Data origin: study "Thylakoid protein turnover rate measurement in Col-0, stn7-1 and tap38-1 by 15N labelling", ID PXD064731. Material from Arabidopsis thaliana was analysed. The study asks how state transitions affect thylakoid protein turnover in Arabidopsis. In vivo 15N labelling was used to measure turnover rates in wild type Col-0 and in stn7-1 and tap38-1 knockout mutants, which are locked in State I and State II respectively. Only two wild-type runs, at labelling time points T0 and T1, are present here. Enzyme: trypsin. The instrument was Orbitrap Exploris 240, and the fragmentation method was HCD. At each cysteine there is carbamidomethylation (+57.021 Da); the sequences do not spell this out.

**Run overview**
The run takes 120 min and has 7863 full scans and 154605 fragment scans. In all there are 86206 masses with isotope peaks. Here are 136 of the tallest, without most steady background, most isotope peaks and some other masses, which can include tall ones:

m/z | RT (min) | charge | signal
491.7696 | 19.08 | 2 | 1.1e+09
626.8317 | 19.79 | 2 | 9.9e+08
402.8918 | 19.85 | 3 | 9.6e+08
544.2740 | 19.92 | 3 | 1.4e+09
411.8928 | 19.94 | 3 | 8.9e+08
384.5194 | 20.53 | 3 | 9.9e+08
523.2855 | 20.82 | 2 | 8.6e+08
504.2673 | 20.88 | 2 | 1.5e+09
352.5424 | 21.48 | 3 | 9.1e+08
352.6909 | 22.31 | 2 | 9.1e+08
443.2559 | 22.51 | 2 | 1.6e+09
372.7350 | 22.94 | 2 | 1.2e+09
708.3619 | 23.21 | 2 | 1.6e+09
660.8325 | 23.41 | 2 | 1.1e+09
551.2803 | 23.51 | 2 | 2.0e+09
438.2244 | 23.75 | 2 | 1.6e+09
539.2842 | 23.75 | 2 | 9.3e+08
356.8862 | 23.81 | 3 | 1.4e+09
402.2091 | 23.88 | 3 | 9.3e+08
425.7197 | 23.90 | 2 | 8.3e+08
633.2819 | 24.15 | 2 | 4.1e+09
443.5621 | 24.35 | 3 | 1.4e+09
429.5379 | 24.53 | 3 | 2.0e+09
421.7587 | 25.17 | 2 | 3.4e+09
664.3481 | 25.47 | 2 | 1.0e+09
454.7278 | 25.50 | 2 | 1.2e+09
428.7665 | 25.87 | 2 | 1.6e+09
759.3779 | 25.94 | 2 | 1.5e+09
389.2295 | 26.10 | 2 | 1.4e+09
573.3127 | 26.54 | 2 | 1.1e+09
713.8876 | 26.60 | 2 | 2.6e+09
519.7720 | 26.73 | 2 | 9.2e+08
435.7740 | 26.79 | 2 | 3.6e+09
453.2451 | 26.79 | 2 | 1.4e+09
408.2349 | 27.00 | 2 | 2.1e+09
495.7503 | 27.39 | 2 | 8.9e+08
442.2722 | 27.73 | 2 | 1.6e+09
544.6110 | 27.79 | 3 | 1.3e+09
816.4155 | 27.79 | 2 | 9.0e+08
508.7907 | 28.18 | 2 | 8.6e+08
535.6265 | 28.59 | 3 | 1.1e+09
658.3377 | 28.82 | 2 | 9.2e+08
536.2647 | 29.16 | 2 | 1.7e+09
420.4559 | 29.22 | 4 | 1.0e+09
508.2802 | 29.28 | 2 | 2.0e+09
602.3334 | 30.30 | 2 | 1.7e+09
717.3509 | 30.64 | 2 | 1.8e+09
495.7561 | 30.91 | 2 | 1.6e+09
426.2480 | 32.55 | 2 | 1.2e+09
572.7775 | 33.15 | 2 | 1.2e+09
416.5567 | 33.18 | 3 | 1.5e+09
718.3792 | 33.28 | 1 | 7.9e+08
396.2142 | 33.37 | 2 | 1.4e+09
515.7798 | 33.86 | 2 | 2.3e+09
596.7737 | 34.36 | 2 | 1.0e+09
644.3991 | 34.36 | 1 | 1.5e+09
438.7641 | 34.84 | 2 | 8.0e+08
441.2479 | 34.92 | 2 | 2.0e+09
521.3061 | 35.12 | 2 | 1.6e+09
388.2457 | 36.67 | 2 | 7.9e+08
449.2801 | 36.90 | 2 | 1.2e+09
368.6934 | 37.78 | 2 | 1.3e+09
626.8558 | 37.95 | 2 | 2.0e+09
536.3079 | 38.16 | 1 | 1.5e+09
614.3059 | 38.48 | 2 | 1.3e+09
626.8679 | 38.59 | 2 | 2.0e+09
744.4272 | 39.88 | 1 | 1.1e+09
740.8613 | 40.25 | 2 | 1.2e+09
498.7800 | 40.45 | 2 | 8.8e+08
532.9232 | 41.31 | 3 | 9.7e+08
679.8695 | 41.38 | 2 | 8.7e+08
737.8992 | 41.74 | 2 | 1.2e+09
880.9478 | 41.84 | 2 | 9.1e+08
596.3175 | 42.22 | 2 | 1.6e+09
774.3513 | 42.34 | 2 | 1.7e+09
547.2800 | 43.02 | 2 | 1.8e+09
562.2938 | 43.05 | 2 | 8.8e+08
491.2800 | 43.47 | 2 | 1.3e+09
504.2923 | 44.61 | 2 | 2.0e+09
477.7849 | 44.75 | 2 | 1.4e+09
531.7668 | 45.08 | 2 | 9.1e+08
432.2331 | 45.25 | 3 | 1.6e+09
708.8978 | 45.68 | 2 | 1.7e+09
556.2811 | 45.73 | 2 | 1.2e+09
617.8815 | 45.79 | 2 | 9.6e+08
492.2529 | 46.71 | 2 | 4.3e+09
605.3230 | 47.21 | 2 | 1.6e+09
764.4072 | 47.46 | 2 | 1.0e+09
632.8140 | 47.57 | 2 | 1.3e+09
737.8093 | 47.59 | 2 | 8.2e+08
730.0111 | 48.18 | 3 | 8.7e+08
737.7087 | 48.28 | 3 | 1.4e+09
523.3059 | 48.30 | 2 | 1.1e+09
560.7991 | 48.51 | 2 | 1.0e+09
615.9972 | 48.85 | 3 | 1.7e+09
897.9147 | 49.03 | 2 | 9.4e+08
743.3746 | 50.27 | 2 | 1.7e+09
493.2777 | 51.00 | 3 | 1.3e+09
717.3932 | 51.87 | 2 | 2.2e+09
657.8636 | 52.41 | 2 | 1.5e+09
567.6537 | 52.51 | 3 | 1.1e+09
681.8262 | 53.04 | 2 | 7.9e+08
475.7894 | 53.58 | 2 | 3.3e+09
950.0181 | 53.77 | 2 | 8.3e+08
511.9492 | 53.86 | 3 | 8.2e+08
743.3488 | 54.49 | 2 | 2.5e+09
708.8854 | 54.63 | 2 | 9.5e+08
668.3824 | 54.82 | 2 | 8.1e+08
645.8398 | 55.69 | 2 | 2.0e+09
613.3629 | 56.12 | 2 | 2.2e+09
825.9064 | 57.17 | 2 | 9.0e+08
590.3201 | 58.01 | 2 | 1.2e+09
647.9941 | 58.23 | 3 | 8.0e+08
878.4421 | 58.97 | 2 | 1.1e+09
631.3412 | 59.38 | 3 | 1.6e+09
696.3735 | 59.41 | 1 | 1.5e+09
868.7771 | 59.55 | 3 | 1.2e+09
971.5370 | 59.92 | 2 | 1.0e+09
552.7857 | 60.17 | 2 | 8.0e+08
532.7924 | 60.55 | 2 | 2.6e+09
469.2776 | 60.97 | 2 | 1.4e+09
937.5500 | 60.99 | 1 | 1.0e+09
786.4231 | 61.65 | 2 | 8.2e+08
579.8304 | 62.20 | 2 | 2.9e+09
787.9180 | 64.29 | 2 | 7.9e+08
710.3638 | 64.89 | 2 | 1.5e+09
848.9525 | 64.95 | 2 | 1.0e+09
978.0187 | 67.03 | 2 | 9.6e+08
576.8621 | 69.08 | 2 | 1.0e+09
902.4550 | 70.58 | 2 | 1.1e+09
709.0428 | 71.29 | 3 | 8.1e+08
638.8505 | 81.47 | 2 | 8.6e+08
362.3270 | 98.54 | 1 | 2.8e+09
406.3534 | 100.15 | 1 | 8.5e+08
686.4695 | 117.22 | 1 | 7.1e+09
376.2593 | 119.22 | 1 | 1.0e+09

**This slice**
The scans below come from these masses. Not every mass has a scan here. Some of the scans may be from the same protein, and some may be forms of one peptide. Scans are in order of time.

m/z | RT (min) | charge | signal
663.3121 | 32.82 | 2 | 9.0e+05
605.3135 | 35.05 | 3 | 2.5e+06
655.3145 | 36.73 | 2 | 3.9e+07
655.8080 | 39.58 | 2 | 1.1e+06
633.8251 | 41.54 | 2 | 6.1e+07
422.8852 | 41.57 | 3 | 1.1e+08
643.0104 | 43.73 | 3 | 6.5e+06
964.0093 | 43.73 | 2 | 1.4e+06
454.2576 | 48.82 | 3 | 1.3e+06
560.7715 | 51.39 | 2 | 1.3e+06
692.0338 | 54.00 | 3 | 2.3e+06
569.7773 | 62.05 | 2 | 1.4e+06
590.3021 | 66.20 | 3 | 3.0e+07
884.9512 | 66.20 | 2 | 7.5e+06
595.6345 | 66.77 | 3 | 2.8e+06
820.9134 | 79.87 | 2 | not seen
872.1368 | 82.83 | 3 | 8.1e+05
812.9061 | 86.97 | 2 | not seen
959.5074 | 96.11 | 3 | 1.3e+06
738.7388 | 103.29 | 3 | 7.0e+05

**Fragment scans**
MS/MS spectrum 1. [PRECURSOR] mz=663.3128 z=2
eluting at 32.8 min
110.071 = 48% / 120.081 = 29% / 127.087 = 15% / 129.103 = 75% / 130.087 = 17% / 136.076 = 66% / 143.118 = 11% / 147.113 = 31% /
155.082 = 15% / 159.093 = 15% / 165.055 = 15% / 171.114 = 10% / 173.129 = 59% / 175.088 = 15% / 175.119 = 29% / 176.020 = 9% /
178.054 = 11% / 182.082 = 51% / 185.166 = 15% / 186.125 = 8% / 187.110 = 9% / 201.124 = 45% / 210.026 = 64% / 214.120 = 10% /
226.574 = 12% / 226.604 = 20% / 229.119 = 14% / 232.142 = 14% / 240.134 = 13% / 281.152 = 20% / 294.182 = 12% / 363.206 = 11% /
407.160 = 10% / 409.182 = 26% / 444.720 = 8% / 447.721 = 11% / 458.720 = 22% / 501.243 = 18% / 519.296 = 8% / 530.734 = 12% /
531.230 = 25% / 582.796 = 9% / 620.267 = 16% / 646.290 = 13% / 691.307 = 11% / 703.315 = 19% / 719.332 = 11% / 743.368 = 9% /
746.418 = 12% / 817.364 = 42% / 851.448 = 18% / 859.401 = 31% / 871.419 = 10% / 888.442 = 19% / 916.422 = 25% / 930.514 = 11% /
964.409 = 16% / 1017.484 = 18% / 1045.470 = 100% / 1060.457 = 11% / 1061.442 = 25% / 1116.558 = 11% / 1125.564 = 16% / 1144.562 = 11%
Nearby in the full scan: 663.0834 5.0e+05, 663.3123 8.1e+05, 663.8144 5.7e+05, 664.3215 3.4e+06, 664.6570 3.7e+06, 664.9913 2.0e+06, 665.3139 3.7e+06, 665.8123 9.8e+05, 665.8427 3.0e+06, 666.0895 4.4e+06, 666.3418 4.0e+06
Possible peptides: {"RSEQW(+15.99)NVEVY": 0.90}
From: Ferredoxin--NADP reductase, leaf isozyme 1, chloroplastic (LFNR1, Q9FKW6)
Fragment ions: imm Y 136.076, imm W 159.093, y(1) 182.082, y(2) 281.152, b(6) 2+ 409.182, b(7) 2+ 458.720, b(4) 501.243, b(5) 703.315, b(6) 817.364, b(7) 916.422, a(8) 1017.484, b(8) 1045.470

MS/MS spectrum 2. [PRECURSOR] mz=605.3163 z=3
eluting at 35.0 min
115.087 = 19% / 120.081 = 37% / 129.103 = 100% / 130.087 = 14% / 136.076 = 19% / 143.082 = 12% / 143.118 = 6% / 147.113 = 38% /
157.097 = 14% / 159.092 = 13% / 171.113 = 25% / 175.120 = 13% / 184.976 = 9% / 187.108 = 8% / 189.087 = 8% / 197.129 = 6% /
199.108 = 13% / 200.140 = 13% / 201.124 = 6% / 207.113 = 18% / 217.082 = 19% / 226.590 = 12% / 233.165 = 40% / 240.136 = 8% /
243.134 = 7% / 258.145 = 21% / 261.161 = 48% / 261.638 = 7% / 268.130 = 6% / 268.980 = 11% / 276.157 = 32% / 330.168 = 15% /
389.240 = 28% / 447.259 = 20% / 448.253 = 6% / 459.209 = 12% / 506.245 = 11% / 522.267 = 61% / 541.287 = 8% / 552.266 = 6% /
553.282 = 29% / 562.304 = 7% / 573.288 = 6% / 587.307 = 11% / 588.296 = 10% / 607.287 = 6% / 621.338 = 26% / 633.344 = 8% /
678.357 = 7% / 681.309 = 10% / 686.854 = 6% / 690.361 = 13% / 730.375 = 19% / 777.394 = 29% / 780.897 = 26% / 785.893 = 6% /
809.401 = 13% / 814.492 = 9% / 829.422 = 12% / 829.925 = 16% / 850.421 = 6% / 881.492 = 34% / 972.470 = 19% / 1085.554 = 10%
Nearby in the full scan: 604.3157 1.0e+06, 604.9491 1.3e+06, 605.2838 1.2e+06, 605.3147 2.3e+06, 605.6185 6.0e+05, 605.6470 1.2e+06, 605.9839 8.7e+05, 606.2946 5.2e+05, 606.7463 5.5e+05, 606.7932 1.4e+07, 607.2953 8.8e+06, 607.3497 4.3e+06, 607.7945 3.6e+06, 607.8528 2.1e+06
Possible peptides: {"GVPTSSSLLYKEEFEK": 0.99}
From: Ferredoxin--NADP reductase, leaf isozyme 1, chloroplastic (LFNR1, Q9FKW6)
Fragment ions: imm F 120.081, a(2) 129.103, y(1)-NH3 130.087, imm Y 136.076, y(1) 147.113, b(2) 157.097, y(2)-H2O 258.145, y(2) 276.157, y(4) 552.266, y(14) 3+ 553.282, PTSSSL internal 573.288, y(5) 681.309, y(11) 2+ 686.854, y(12) 2+ 730.375, y(13) 2+ 780.897, y(6) 809.401, y(14) 2+ 829.422, y(14) 2+ 13C 829.925, y(7) 972.470, y(8) 1085.554

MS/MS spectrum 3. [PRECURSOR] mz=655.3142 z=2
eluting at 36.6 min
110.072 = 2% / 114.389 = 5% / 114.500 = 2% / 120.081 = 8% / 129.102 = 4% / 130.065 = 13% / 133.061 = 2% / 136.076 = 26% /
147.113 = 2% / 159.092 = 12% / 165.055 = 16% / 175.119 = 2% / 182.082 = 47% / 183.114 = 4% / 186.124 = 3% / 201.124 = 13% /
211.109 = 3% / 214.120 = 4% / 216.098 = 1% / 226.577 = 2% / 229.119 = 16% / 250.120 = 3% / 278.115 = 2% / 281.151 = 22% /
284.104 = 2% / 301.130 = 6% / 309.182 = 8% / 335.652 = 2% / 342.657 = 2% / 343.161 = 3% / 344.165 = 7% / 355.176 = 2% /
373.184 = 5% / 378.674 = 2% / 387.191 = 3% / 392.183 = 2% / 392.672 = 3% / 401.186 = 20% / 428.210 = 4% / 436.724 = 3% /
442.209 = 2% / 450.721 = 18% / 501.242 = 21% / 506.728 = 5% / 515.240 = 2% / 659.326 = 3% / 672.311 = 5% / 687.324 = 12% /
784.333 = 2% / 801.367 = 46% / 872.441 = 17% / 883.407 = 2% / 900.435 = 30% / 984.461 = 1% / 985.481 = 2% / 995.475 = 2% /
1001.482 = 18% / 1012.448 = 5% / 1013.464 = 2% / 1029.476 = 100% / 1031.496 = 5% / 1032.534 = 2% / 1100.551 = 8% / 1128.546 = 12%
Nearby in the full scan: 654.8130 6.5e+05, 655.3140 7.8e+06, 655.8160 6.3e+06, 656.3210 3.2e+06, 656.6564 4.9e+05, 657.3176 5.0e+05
Compared with scan 1, the neutral mass is about 16.00 Da lighter. Shared peaks include that scan's b(4), y(1) and y(2). Moved by the same mass, divided by the ion's charge: that scan's b(5) to 687.324, b(6) to 801.367, b(6) 2+ to 401.186, b(7) to 900.435, b(7) 2+ to 450.721.
Possible peptides: {"RSEQWNVEVY": 0.99}
From: Ferredoxin--NADP reductase, leaf isozyme 1, chloroplastic (LFNR1, Q9FKW6)
Fragment ions: imm Y 136.076, imm W 159.092, y(1) 182.082, NV-CO internal 186.124, VE-CO internal 201.124, VE-H2O internal 211.109, NV internal 214.120, VE internal 229.119, y(2) 281.151, WN internal 301.130, b(5)-NH3 2+ 335.652, NVE internal 343.161, b(5) 2+ 344.165, b(3)-H2O 355.176, b(3) 373.184, y(3)-H2O 392.183, b(6)-NH3 2+ 392.672, b(6) 2+ 401.186, b(7)-NH3 2+ 442.209, b(7) 2+ 450.721, b(4) 501.242, b(8)-NH3 2+ 506.728, b(8) 2+ 515.240, a(5) 659.326, b(5) 687.324, b(6)-NH3 784.333, b(6) 801.367, a(7) 872.441, b(7)-NH3 883.407, b(7) 900.435, a(8) 1001.482, b(8)-NH3 1012.448, b(8) 1029.476, a(9) 1100.551, b(9) 1128.546

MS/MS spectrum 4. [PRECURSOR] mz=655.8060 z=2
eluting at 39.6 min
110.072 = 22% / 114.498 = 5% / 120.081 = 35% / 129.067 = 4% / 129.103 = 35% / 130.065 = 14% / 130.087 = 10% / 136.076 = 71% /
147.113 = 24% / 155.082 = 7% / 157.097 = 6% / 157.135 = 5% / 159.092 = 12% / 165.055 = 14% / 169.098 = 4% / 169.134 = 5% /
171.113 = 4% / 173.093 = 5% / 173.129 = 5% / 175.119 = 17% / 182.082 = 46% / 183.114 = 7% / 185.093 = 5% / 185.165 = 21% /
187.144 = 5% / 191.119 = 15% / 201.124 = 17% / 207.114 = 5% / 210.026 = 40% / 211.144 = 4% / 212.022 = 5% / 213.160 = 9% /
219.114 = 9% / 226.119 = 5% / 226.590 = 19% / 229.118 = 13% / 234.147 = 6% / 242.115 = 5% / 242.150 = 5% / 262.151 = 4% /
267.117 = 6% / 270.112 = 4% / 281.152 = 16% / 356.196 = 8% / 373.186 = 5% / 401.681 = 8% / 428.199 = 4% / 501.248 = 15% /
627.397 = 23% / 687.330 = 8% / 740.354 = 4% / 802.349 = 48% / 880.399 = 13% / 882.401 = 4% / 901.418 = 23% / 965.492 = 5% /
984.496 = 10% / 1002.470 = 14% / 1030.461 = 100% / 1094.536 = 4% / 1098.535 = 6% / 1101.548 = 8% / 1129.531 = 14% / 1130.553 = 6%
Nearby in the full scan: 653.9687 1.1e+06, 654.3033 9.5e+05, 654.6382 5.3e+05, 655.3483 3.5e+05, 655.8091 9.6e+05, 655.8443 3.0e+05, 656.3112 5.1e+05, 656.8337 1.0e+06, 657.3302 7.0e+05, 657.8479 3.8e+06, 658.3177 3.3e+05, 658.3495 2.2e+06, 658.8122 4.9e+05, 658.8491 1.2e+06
Against scan 3, this peptide measures about 0.98 Da heavier. The peaks in common include scan 3's b(3), b(4), b(5), y(1) and y(2). Shifted by that mass, divided by the ion's charge: scan 3's b(6) to 802.349, b(6) 2+ to 401.681, b(7) to 901.418, b(8) to 1030.461, b(9) to 1129.531.
Possible peptides: {"RSEQWN(+0.98)VEVY": 0.99}
From: Ferredoxin--NADP reductase, leaf isozyme 1, chloroplastic (LFNR1, Q9FKW6)
Fragment ions: imm Y 136.076, imm W 159.092, y(1) 182.082, VE-CO internal 201.124, VE internal 229.118, y(2) 281.152, b(3) 373.186, b(6) 2+ 401.681, b(4) 501.248, b(5) 687.330, b(6) 802.349, b(7) 901.418, a(8) 1002.470, b(8) 1030.461, b(9) 1129.531

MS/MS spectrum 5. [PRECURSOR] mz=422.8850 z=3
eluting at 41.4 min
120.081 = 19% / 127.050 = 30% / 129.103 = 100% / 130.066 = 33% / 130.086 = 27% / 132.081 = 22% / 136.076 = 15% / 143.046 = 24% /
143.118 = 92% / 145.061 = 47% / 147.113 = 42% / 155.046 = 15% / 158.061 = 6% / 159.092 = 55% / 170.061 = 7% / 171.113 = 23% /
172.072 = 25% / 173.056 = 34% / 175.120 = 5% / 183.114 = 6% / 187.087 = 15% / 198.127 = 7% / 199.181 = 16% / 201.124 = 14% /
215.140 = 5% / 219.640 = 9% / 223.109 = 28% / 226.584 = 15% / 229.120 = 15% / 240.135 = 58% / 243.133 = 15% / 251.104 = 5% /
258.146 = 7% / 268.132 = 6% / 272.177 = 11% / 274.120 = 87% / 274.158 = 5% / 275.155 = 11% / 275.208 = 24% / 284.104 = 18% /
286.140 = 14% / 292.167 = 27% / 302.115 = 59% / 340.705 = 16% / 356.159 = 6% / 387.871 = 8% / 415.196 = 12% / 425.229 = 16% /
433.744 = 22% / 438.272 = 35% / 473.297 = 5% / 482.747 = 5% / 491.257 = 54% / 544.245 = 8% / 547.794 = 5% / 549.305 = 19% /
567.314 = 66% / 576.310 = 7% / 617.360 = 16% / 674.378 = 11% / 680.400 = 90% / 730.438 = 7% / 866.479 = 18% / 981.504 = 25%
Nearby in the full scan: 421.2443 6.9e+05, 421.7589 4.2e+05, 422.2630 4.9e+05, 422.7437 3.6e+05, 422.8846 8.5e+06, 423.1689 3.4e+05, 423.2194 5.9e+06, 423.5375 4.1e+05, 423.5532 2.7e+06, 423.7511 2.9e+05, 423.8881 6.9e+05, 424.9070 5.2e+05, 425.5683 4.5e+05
Possible peptides: {"DGIDWLEYKK": 0.99}
From: Ferredoxin--NADP reductase, leaf isozyme 1, chloroplastic (LFNR1, Q9FKW6)
Fragment ions: y(1)-H2O 129.103, y(1)-NH3 130.086, imm Y 136.076, GI-CO internal 143.118, a(2) 145.061, y(1) 147.113, b(2)-H2O 155.046, imm W 159.092, GI internal 171.113, b(2) 173.056, ID-CO internal 201.124, LE-CO internal 215.140, y(3) 2+ 219.640, ID internal 229.120, LE internal 243.133, a(3) 258.146, b(3)-H2O 268.132, DW-CO internal 274.120, y(4)-H2O 2+ 275.155, y(2) 275.208, b(3) 286.140, YK internal 292.167, DW internal 302.115, y(5) 2+ 340.705, IDW internal 415.196, y(6)-NH3 2+ 425.229, y(6) 2+ 433.744, y(3) 438.272, y(7)-NH3 2+ 482.747, y(7) 2+ 491.257, DWLE internal 544.245, y(8) 2+ 547.794, y(4)-H2O 549.305, y(4) 567.314, y(9) 2+ 576.310, y(5) 680.400, y(6) 866.479, y(7) 981.504

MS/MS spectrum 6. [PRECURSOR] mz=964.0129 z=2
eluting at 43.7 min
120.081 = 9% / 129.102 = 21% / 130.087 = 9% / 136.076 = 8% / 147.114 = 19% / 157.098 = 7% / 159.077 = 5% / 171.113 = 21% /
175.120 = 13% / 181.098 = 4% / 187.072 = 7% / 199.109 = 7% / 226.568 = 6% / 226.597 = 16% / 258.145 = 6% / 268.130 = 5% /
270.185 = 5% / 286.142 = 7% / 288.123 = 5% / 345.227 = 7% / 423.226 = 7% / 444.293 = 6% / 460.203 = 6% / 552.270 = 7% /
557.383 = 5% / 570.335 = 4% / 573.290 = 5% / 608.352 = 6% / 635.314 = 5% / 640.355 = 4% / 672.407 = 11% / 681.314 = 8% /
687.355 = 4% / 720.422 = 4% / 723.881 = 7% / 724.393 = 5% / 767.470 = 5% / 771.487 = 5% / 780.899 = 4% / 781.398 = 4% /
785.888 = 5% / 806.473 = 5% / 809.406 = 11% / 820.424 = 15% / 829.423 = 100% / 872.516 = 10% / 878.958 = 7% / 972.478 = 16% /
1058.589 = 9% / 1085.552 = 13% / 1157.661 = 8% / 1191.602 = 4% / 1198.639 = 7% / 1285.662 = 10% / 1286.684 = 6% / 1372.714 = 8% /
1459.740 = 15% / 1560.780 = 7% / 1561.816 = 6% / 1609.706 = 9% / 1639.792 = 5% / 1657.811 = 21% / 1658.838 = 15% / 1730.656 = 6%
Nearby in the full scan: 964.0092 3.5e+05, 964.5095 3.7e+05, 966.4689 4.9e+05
Against scan 2, this peptide measures about 113.08 Da heavier. The peaks in common include scan 2's y(1), y(4), y(5), y(6), y(7), y(8), y(13) 2+ and y(14) 2+. Moved by the same mass: that scan's b(2) to 270.185 (b(3) here).
Possible peptides: {"LGVPTSSSLLYKEEFEK": 0.99}
From: Ferredoxin--NADP reductase, leaf isozyme 1, chloroplastic (LFNR1, Q9FKW6)
Fragment ions: imm F 120.081, y(1)-H2O 129.102, y(1)-NH3 130.087, imm Y 136.076, y(1) 147.114, GV internal 157.098, b(2) 171.113, PT-H2O internal 181.098, PT internal 199.109, y(2)-H2O 258.145, PTS-H2O internal 268.130, b(3) 270.185, PTS internal 286.142, y(3) 423.226, PTSSS internal 460.203, y(4) 552.270, PTSSSL internal 573.290, y(5) 681.314, y(13) 2+ 780.899, y(13) 2+ 13C 781.398, y(6) 809.406, y(14)-H2O 2+ 820.424, y(14) 2+ 829.423, y(15) 2+ 878.958, y(7) 972.478, y(8) 1085.552, y(9) 1198.639, y(10) 1285.662, y(11) 1372.714, y(12) 1459.740, y(13) 1560.780

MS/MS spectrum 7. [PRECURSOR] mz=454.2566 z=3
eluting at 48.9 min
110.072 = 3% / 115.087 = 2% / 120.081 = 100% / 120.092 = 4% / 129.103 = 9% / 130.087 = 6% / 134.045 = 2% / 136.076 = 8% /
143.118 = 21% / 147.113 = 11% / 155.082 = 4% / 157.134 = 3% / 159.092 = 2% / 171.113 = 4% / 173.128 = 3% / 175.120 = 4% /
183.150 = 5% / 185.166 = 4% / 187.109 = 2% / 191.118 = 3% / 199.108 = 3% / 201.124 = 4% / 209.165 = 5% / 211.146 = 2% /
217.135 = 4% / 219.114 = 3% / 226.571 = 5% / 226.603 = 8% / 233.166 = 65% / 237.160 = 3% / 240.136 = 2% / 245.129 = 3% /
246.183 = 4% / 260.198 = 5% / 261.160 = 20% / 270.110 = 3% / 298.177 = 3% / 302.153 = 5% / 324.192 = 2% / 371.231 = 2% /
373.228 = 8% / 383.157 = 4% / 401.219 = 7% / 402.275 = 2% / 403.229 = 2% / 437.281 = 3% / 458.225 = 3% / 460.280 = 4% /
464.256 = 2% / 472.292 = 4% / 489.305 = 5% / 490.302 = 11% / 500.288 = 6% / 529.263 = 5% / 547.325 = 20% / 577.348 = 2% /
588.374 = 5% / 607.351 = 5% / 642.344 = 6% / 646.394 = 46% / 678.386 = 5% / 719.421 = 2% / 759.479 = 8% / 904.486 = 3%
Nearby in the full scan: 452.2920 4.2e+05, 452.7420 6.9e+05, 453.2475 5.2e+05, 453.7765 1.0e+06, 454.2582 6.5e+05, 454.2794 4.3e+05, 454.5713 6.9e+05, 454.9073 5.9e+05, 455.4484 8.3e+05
Possible peptides: {"KGIDDIMVSLAAK": 0.90}
From: Ferredoxin--NADP reductase, leaf isozyme 1, chloroplastic (LFNR1, Q9FKW6)
Fragment ions: y(1)-H2O 129.103, y(1)-NH3 130.087, y(1) 147.113, b(4)-NH3 2+ 199.108, y(2)-NH3 201.124, y(4) 402.275, y(5) 489.305, b(5) 529.263, y(6) 588.374, b(6) 642.344, y(7) 719.421

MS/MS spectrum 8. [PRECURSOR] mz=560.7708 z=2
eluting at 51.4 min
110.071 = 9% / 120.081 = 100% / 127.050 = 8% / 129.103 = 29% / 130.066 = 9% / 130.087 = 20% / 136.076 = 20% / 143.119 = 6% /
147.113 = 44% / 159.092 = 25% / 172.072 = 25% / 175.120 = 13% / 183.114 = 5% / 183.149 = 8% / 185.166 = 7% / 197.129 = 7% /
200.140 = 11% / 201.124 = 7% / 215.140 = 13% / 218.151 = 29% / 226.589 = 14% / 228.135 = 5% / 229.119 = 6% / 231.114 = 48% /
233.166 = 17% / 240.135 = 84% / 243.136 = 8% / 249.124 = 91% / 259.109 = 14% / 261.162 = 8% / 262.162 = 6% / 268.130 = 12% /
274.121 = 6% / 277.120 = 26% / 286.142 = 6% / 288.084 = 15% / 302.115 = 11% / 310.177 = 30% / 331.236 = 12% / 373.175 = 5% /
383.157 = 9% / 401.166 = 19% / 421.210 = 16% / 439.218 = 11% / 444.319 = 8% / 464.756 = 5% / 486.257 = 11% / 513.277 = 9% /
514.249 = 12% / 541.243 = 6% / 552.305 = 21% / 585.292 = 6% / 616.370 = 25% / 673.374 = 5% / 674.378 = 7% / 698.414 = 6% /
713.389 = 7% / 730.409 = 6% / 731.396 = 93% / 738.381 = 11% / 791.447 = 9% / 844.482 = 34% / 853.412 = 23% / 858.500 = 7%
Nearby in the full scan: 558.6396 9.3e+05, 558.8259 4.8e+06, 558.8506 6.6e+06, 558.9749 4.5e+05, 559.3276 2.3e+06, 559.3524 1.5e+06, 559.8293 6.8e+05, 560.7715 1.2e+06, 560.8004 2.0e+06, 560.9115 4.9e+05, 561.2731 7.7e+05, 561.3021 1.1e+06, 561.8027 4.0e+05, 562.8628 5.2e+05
Possible peptides: {"D(-18.01)GIDWLEYK": 0.85, "other": 0.15}
From: Ferredoxin--NADP reductase, leaf isozyme 1, chloroplastic (LFNR1, Q9FKW6)
Fragment ions: a(2) 127.050, y(1)-H2O 129.103, y(1)-NH3 130.087, imm Y 136.076, y(1) 147.113, imm W 159.092, a(3) 240.135, b(3) 268.130, GID internal 286.142, y(2) 310.177, b(4) 383.157, y(3)-H2O 421.210, y(3) 439.218, y(4) 552.305, y(5) 738.381, y(6) 853.412

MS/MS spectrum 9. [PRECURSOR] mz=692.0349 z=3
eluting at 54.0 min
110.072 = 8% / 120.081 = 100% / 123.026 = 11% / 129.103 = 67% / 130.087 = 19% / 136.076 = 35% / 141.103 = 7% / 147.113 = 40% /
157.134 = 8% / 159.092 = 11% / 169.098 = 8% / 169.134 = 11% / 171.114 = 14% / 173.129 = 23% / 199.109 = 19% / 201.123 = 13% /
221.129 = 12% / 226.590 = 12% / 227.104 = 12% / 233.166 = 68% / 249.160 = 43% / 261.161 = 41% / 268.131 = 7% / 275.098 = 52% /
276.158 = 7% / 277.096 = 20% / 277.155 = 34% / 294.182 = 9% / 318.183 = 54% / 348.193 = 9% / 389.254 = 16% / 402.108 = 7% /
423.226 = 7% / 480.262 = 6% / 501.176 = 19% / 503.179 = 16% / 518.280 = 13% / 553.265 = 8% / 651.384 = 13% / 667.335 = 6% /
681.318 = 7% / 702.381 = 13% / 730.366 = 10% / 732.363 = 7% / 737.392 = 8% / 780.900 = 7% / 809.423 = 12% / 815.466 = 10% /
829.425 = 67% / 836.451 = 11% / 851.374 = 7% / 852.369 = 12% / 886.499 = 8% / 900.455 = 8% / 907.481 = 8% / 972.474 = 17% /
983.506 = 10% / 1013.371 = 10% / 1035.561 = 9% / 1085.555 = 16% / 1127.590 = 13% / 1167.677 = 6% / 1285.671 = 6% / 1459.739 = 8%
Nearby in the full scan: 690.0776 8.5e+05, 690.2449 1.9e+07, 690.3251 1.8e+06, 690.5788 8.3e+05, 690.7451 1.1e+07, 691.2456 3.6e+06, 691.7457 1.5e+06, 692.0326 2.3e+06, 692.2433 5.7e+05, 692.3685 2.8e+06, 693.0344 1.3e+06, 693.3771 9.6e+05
Compared with scan 6, this peptide measures about 147.07 Da heavier. The peaks in common include that scan's y(3), y(5), y(7), y(8), y(10), y(12), y(13) 2+ and y(14) 2+. Moved by the same mass: scan 6's b(2) to 318.183 (b(3) here).
Possible peptides: {"FLGVPTSSSLLYKEEFEK": 0.99}
From: Ferredoxin--NADP reductase, leaf isozyme 1, chloroplastic (LFNR1, Q9FKW6)
Fragment ions: imm F 120.081, y(1)-H2O 129.103, y(1)-NH3 130.087, imm Y 136.076, y(1) 147.113, LG internal 171.114, SL-CO internal 173.129, PT internal 199.109, SL internal 201.123, a(2) 233.166, LY-CO internal 249.160, b(2) 261.161, y(2) 276.158, LY internal 277.155, b(3) 318.183, y(3) 423.226, y(5) 681.318, b(7) 702.381, y(12) 2+ 730.366, y(13) 2+ 780.900, y(14) 2+ 829.425, y(16) 2+ 907.481, y(7) 972.474, y(8) 1085.555, y(10) 1285.671, y(12) 1459.739

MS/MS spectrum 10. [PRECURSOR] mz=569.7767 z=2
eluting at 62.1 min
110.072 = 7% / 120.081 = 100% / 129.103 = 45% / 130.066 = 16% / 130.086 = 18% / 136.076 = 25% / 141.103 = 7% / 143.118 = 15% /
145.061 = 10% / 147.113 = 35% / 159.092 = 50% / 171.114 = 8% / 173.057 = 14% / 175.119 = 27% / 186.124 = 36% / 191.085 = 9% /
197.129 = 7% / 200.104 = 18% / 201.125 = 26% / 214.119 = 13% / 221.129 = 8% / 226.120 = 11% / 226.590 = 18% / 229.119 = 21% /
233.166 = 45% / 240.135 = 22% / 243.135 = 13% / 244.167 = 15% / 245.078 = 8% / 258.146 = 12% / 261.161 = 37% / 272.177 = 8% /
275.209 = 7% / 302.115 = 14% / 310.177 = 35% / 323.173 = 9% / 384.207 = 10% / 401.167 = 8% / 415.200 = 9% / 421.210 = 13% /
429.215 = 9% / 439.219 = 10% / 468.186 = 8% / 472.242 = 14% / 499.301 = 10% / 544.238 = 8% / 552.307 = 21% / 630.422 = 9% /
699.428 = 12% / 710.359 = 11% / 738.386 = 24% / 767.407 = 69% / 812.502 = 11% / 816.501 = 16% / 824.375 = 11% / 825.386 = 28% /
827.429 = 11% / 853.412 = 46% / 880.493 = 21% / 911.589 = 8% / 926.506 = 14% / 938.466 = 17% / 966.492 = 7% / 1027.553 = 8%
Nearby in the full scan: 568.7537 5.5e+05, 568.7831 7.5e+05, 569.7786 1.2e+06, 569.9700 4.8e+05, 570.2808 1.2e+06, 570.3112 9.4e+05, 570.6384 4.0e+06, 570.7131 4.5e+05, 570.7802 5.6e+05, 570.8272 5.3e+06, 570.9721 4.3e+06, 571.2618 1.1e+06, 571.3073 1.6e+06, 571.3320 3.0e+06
Against scan 8, the neutral mass is about 18.01 Da heavier. The peaks in common include that scan's y(1), y(2), y(3), y(4), y(5) and y(6). Moved by the same mass: scan 8's b(4) to 401.167.
Possible peptides: {"DGIDWLEYK": 0.99}
From: Ferredoxin--NADP reductase, leaf isozyme 1, chloroplastic (LFNR1, Q9FKW6)
Fragment ions: y(1)-H2O 129.103, y(1)-NH3 130.086, imm Y 136.076, a(2) 145.061, y(1) 147.113, imm W 159.092, b(2) 173.057, a(3) 258.146, y(2) 310.177, b(4) 401.167, IDW internal 415.200, y(3)-H2O 421.210, WLE internal 429.215, y(3) 439.219, DWLE internal 544.238, y(4) 552.307, y(5) 738.386, y(6) 853.412, y(7) 966.492

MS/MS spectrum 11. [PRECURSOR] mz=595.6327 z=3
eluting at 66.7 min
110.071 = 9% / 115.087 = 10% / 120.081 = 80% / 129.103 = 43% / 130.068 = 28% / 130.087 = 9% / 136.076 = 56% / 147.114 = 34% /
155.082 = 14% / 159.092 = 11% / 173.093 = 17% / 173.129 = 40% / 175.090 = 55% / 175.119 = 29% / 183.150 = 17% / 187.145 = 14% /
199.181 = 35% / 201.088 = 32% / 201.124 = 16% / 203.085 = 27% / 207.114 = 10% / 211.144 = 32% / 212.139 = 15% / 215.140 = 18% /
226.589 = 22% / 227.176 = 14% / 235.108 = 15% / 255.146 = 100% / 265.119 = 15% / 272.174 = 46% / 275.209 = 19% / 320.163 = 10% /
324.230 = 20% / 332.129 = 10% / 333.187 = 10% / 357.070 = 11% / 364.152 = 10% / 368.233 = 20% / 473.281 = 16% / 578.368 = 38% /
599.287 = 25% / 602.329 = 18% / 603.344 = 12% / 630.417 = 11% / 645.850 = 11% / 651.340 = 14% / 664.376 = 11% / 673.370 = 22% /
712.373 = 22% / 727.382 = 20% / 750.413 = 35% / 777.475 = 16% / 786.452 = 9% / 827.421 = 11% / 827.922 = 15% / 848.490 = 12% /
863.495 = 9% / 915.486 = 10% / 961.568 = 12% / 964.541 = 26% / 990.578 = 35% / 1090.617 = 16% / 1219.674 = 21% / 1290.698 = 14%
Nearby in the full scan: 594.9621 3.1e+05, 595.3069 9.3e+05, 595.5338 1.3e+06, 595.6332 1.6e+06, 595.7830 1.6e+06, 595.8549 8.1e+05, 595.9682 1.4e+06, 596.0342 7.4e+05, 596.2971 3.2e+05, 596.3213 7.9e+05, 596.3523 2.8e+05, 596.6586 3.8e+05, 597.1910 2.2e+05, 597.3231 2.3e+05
Possible peptides: {"MAEYAEELW(+31.99)ELLKK": 0.90}
From: Ferredoxin--NADP reductase, leaf isozyme 1, chloroplastic (LFNR1, Q9FKW6)
Fragment ions: y(1)-H2O 129.103, y(1)-NH3 130.087, imm Y 136.076, y(1) 147.114, imm W 159.092, a(2) 175.090, b(2) 203.085, y(2) 275.209, b(3) 332.129, AEY internal 364.152, y(5) 630.417, y(10) 2+ 645.850, y(11) 2+ 727.382, y(13) 2+ 827.421, y(13) 2+ 13C 827.922, y(6) 848.490, y(7) 961.568, y(8) 1090.617, y(9) 1219.674, y(10) 1290.698

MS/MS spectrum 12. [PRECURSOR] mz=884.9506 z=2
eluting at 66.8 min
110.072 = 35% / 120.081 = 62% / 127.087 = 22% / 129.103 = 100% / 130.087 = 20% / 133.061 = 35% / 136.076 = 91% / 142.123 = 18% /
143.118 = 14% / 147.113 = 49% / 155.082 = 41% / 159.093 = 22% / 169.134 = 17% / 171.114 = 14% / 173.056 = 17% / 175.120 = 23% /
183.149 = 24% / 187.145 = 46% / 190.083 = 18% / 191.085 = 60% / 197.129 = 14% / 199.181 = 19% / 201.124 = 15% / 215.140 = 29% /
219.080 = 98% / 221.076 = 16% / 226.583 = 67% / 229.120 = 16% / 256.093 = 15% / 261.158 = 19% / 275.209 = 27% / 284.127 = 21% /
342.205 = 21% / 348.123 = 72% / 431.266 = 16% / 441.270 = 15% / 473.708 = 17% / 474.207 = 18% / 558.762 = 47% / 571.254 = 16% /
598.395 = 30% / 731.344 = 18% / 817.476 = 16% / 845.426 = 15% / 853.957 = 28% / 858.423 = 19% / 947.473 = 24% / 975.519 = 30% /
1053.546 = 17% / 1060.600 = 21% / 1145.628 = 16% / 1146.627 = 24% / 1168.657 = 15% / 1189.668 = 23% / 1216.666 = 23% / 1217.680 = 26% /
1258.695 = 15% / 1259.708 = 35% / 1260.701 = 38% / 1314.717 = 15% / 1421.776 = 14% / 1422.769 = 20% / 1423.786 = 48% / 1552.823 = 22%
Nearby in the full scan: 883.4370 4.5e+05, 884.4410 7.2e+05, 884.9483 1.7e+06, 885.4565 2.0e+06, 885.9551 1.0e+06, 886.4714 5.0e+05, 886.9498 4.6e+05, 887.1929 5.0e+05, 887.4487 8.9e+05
Possible peptides: {"M(+15.99)AEYAEELWELLKK": 0.90}
From: Ferredoxin--NADP reductase, leaf isozyme 1, chloroplastic (LFNR1, Q9FKW6)
Fragment ions: y(1)-H2O 129.103, y(1)-NH3 130.087, imm Y 136.076, y(1) 147.113, b(2)-CH4SO 155.082, imm W 159.093, a(2) 191.085, b(2) 219.080, y(2) 275.209, b(3)-CH4SO 284.127, b(3) 348.123, y(10) 1258.695, y(11) 1421.776, y(11) 13C 1422.769

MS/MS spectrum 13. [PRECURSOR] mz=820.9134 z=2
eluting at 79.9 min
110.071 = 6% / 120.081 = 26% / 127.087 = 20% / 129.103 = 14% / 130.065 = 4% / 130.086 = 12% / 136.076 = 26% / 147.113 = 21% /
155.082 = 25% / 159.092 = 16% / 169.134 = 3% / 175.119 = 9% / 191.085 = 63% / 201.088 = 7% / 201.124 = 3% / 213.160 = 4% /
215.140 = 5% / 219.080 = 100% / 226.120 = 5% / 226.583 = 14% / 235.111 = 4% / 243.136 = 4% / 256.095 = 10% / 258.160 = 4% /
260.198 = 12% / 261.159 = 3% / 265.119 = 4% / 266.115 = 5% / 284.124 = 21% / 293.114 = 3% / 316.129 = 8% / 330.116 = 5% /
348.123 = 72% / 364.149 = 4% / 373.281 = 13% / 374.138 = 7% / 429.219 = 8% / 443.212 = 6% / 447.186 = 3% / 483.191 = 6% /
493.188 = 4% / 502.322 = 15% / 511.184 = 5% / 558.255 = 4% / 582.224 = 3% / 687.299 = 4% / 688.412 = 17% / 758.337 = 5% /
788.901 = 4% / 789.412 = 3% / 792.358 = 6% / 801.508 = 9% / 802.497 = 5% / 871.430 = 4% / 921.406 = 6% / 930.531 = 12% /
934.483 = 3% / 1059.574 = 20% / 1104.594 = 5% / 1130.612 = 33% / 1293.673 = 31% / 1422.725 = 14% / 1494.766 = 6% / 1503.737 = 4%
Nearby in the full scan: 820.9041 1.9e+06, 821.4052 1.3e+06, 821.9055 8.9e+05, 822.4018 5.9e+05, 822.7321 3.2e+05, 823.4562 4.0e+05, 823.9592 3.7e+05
Compared with scan 12, this peptide measures about 128.07 Da lighter. The peaks in common include that scan's b(2), b(3) and y(1). Moved by the same mass: scan 12's y(10) to 1130.612 (y(9) here), y(11) to 1293.673 (y(10) here).
Possible peptides: {"M(+15.99)AEYAEELWELLK": 0.90}
From: Ferredoxin--NADP reductase, leaf isozyme 1, chloroplastic (LFNR1, Q9FKW6)
Fragment ions: y(1)-H2O 129.103, y(1)-NH3 130.086, imm Y 136.076, y(1) 147.113, b(2)-CH4SO 155.082, imm W 159.092, a(2) 191.085, AE internal 201.088, EL-CO internal 215.140, b(2) 219.080, EL internal 243.136, y(2) 260.198, EY-CO internal 265.119, b(3)-CH4SO 284.124, EY internal 293.114, WE internal 316.129, b(3)-H2O 330.116, b(3) 348.123, AEY internal 364.149, y(3) 373.281, AEEL internal 443.212, b(4)-CH4SO 447.186, a(4) 483.191, y(4) 502.322, b(4) 511.184, EELW internal 558.255, b(5) 582.224, precursor-CH4SO 2+ 788.901, y(7) 930.531, y(8) 1059.574, y(9) 1130.612, y(10) 1293.673, y(11) 1422.725

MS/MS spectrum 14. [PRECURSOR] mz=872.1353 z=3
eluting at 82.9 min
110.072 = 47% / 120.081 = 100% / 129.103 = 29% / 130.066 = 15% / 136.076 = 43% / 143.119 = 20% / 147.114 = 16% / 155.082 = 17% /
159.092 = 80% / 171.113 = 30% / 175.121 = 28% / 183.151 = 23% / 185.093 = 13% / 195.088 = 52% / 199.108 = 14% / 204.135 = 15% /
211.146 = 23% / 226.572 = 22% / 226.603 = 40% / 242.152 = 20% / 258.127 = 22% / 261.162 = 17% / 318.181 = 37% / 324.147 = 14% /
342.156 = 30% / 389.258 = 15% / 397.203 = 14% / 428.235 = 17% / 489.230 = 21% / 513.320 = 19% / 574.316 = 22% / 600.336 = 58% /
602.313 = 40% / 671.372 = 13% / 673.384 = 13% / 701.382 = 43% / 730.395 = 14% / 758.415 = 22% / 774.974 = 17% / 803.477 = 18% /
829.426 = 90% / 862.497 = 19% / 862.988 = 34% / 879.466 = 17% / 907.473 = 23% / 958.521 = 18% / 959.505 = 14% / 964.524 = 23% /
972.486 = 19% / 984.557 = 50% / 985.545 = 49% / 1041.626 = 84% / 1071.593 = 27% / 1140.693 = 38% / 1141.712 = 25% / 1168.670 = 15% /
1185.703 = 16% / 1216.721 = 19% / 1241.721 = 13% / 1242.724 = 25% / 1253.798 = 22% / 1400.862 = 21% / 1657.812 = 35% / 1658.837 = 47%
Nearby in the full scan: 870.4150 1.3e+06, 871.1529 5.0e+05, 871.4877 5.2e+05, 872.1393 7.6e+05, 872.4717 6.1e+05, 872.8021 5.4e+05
Compared with scan 9, the neutral mass is about 540.30 Da heavier. Recurring here: scan 9's y(1), y(7), y(14) 2+ and y(16) 2+.
Possible peptides: {"GLAWLFLGVPTSSSLLYKEEFEK": 0.80, "other": 0.20}
From: Ferredoxin--NADP reductase, leaf isozyme 1, chloroplastic (LFNR1, Q9FKW6), if the peptide is right
Fragment ions: imm F 120.081, y(1)-H2O 129.103, y(2)-NH3 2+ 130.066, imm Y 136.076, a(2) 143.119, y(1) 147.114, imm W 159.092, b(2) 171.113, b(3) 242.152, FLG internal 318.181, b(4) 428.235, y(14) 2+ 829.426, y(16) 2+ 907.473, b(18)-H2O 2+ 958.521, y(7) 972.486, y(14) 1657.812

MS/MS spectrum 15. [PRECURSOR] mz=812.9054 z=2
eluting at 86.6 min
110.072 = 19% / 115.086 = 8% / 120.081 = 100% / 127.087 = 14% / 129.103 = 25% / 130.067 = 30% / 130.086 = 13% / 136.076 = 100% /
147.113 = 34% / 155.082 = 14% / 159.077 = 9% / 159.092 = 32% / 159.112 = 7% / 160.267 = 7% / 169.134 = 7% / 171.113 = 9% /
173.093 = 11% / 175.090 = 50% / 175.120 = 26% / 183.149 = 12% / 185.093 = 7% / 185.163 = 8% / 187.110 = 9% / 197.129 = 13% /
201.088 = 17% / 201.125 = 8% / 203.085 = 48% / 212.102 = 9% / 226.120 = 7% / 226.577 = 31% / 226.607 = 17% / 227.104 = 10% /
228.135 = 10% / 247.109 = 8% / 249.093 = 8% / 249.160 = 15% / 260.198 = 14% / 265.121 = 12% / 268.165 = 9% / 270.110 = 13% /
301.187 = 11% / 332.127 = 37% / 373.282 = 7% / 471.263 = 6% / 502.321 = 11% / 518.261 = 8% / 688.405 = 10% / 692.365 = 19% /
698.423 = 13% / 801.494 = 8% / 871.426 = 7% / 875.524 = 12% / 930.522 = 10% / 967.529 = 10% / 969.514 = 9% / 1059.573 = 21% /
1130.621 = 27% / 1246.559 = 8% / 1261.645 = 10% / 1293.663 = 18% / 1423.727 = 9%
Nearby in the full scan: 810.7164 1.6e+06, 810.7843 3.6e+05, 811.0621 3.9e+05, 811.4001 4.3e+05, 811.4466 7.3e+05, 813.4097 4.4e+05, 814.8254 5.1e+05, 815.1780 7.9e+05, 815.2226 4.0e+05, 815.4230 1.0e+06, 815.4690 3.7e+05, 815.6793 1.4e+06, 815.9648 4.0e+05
Against scan 13, the neutral mass is about 16.02 Da lighter. The peaks in common include scan 13's y(1), y(2), y(3), y(4), y(7), y(8), y(9) and y(10).
Possible peptides: {"MAEYAEELWELLK": 0.99}
From: Ferredoxin--NADP reductase, leaf isozyme 1, chloroplastic (LFNR1, Q9FKW6)
Fragment ions: y(1)-H2O 129.103, y(1)-NH3 130.086, imm Y 136.076, y(1) 147.113, imm W 159.092, AE-CO internal 173.093, a(2) 175.090, AE internal 201.088, b(2) 203.085, y(2) 260.198, b(3) 332.127, y(3) 373.282, y(4) 502.321, y(5) 688.405, y(6) 801.494, y(7) 930.522, y(8) 1059.573, y(9) 1130.621, y(10) 1293.663

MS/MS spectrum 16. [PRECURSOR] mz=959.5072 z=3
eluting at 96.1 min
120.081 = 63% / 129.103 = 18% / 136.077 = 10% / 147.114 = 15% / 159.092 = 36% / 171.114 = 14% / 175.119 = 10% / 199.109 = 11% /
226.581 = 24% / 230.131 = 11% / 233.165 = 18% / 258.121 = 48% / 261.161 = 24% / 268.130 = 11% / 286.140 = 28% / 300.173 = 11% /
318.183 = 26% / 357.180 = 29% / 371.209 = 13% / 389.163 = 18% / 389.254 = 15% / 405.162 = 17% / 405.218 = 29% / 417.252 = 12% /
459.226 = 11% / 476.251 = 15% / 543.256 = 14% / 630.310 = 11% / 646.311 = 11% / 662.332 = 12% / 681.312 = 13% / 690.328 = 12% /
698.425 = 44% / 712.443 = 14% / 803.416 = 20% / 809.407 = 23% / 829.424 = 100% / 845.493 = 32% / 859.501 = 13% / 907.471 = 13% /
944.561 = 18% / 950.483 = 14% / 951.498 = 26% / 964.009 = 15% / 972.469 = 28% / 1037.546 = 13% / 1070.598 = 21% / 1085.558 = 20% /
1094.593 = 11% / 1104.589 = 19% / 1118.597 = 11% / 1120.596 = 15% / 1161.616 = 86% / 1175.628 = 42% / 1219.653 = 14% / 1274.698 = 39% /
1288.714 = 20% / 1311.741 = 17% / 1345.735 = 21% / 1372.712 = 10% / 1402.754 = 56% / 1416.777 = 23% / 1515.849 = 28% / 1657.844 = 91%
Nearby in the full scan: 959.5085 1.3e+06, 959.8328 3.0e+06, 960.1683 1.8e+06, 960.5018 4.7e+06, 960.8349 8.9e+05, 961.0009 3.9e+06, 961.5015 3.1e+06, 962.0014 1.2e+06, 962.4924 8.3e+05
Compared with scan 9, this peptide measures about 802.42 Da heavier. Recurring here: scan 9's y(1), y(5), y(7), y(8), y(14) 2+ and y(16) 2+. Moved by the same mass: that scan's b(3) to 1120.596 (b(10) here).
Possible peptides: {"FN(+0.98)GLAWLFLGVPTSSSLLYKEEFEK": 0.95}
From: Ferredoxin--NADP reductase, leaf isozyme 1, chloroplastic (LFNR1, Q9FKW6)
Fragment ions: imm F 120.081, y(1)-H2O 129.103, imm Y 136.077, y(1) 147.114, imm W 159.092, N(+0.98)GL internal 286.140, FLG internal 318.183, N(+0.98)GLA internal 357.180, LAW internal 371.209, y(3)-H2O 405.218, FLGV internal 417.252, a(6) 662.332, y(5) 681.312, b(6) 690.328, b(7) 803.416, y(6) 809.407, y(14) 2+ 829.424, y(16) 2+ 907.471, b(8) 950.483, y(17) 2+ 964.009, y(7) 972.469, y(18) 2+ 1037.546, y(8) 1085.558, b(10) 1120.596, b(11) 1219.653, y(11) 1372.712, y(14) 1657.844

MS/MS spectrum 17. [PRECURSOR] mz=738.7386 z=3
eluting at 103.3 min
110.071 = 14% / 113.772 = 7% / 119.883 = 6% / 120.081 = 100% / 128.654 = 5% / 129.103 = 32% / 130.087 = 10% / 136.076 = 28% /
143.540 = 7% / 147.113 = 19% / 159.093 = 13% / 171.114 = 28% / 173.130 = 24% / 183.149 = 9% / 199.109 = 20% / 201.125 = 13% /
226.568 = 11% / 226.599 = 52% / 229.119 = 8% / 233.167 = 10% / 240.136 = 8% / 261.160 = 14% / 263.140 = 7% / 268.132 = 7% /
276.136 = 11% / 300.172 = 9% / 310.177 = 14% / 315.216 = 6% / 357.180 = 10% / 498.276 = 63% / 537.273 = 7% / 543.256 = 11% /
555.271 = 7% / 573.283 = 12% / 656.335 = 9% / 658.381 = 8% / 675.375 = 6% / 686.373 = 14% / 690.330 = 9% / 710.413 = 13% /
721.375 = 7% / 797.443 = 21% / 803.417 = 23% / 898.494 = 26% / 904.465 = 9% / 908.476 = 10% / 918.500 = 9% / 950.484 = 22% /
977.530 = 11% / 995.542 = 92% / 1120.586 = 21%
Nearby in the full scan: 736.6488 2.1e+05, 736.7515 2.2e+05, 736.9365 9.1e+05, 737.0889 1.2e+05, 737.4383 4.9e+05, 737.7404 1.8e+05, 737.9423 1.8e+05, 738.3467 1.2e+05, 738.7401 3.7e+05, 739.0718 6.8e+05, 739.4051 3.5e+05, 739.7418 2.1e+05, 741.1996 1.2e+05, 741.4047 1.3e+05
Against scan 16, the neutral mass is about 662.31 Da lighter. Shared peaks include scan 16's b(6), b(7), b(8), b(10) and y(1). Shifted by that mass, divided by the ion's charge: that scan's y(11) to 710.413 (y(6) here), y(14) to 995.542 (y(9) here), y(14) 2+ to 498.276 (y(9) 2+ here).
Possible peptides: {"FN(+0.98)GLAWLFLGVPTSSSLLYK": 0.95}
From: Ferredoxin--NADP reductase, leaf isozyme 1, chloroplastic (LFNR1, Q9FKW6)
Fragment ions: imm F 120.081, y(1)-H2O 129.103, y(1)-NH3 130.087, imm Y 136.076, y(1) 147.113, imm W 159.093, GL internal 171.114, SL-CO internal 173.130, PT internal 199.109, SL internal 201.125, LF-CO internal 233.167, LF internal 261.160, WL internal 300.172, y(2) 310.177, N(+0.98)GLA internal 357.180, y(9) 2+ 498.276, b(6) 690.330, y(6) 710.413, y(7) 797.443, b(7) 803.417, y(8) 898.494, b(8) 950.484, y(9)-H2O 977.530, y(9) 995.542, b(10) 1120.586

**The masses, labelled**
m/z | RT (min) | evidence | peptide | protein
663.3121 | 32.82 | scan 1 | RSEQW(+15.99)NVEVY | LFNR1
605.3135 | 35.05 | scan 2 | GVPTSSSLLYKEEFEK | LFNR1
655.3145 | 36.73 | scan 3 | RSEQWNVEVY | LFNR1
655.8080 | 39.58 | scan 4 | RSEQWN(+0.98)VEVY | LFNR1
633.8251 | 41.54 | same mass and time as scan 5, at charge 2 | DGIDWLEYKK | LFNR1
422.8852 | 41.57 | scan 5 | DGIDWLEYKK | LFNR1
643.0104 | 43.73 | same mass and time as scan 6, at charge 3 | LGVPTSSSLLYKEEFEK | LFNR1
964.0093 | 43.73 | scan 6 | LGVPTSSSLLYKEEFEK | LFNR1
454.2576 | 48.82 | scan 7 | KGIDDIMVSLAAK | LFNR1
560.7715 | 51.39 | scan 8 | D(-18.01)GIDWLEYK | LFNR1
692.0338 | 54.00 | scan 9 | FLGVPTSSSLLYKEEFEK | LFNR1
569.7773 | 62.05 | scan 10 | DGIDWLEYK | LFNR1
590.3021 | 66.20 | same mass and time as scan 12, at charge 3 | M(+15.99)AEYAEELWELLKK | LFNR1
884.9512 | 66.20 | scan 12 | M(+15.99)AEYAEELWELLKK | LFNR1
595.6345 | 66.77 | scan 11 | MAEYAEELW(+31.99)ELLKK | LFNR1
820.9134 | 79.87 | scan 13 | M(+15.99)AEYAEELWELLK | LFNR1
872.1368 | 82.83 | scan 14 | GLAWLFLGVPTSSSLLYKEEFEK (uncertain) | LFNR1, if the peptide is right
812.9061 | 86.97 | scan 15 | MAEYAEELWELLK | LFNR1
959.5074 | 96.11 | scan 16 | FN(+0.98)GLAWLFLGVPTSSSLLYKEEFEK | LFNR1
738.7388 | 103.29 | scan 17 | FN(+0.98)GLAWLFLGVPTSSSLLYK | LFNR1

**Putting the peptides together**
- Scans 1, 2, 3, 4, 5, 6, 7, 8, 9, 10, 11, 12, 13, 15, 16 and 17: 11 peptides of Ferredoxin--NADP reductase, leaf isozyme 1, chloroplastic (LFNR1, Q9FKW6). These scans cover residues 240-264, 297-310, 325-347 and 351-360 of its 360 residues. Scan 14 may belong here too.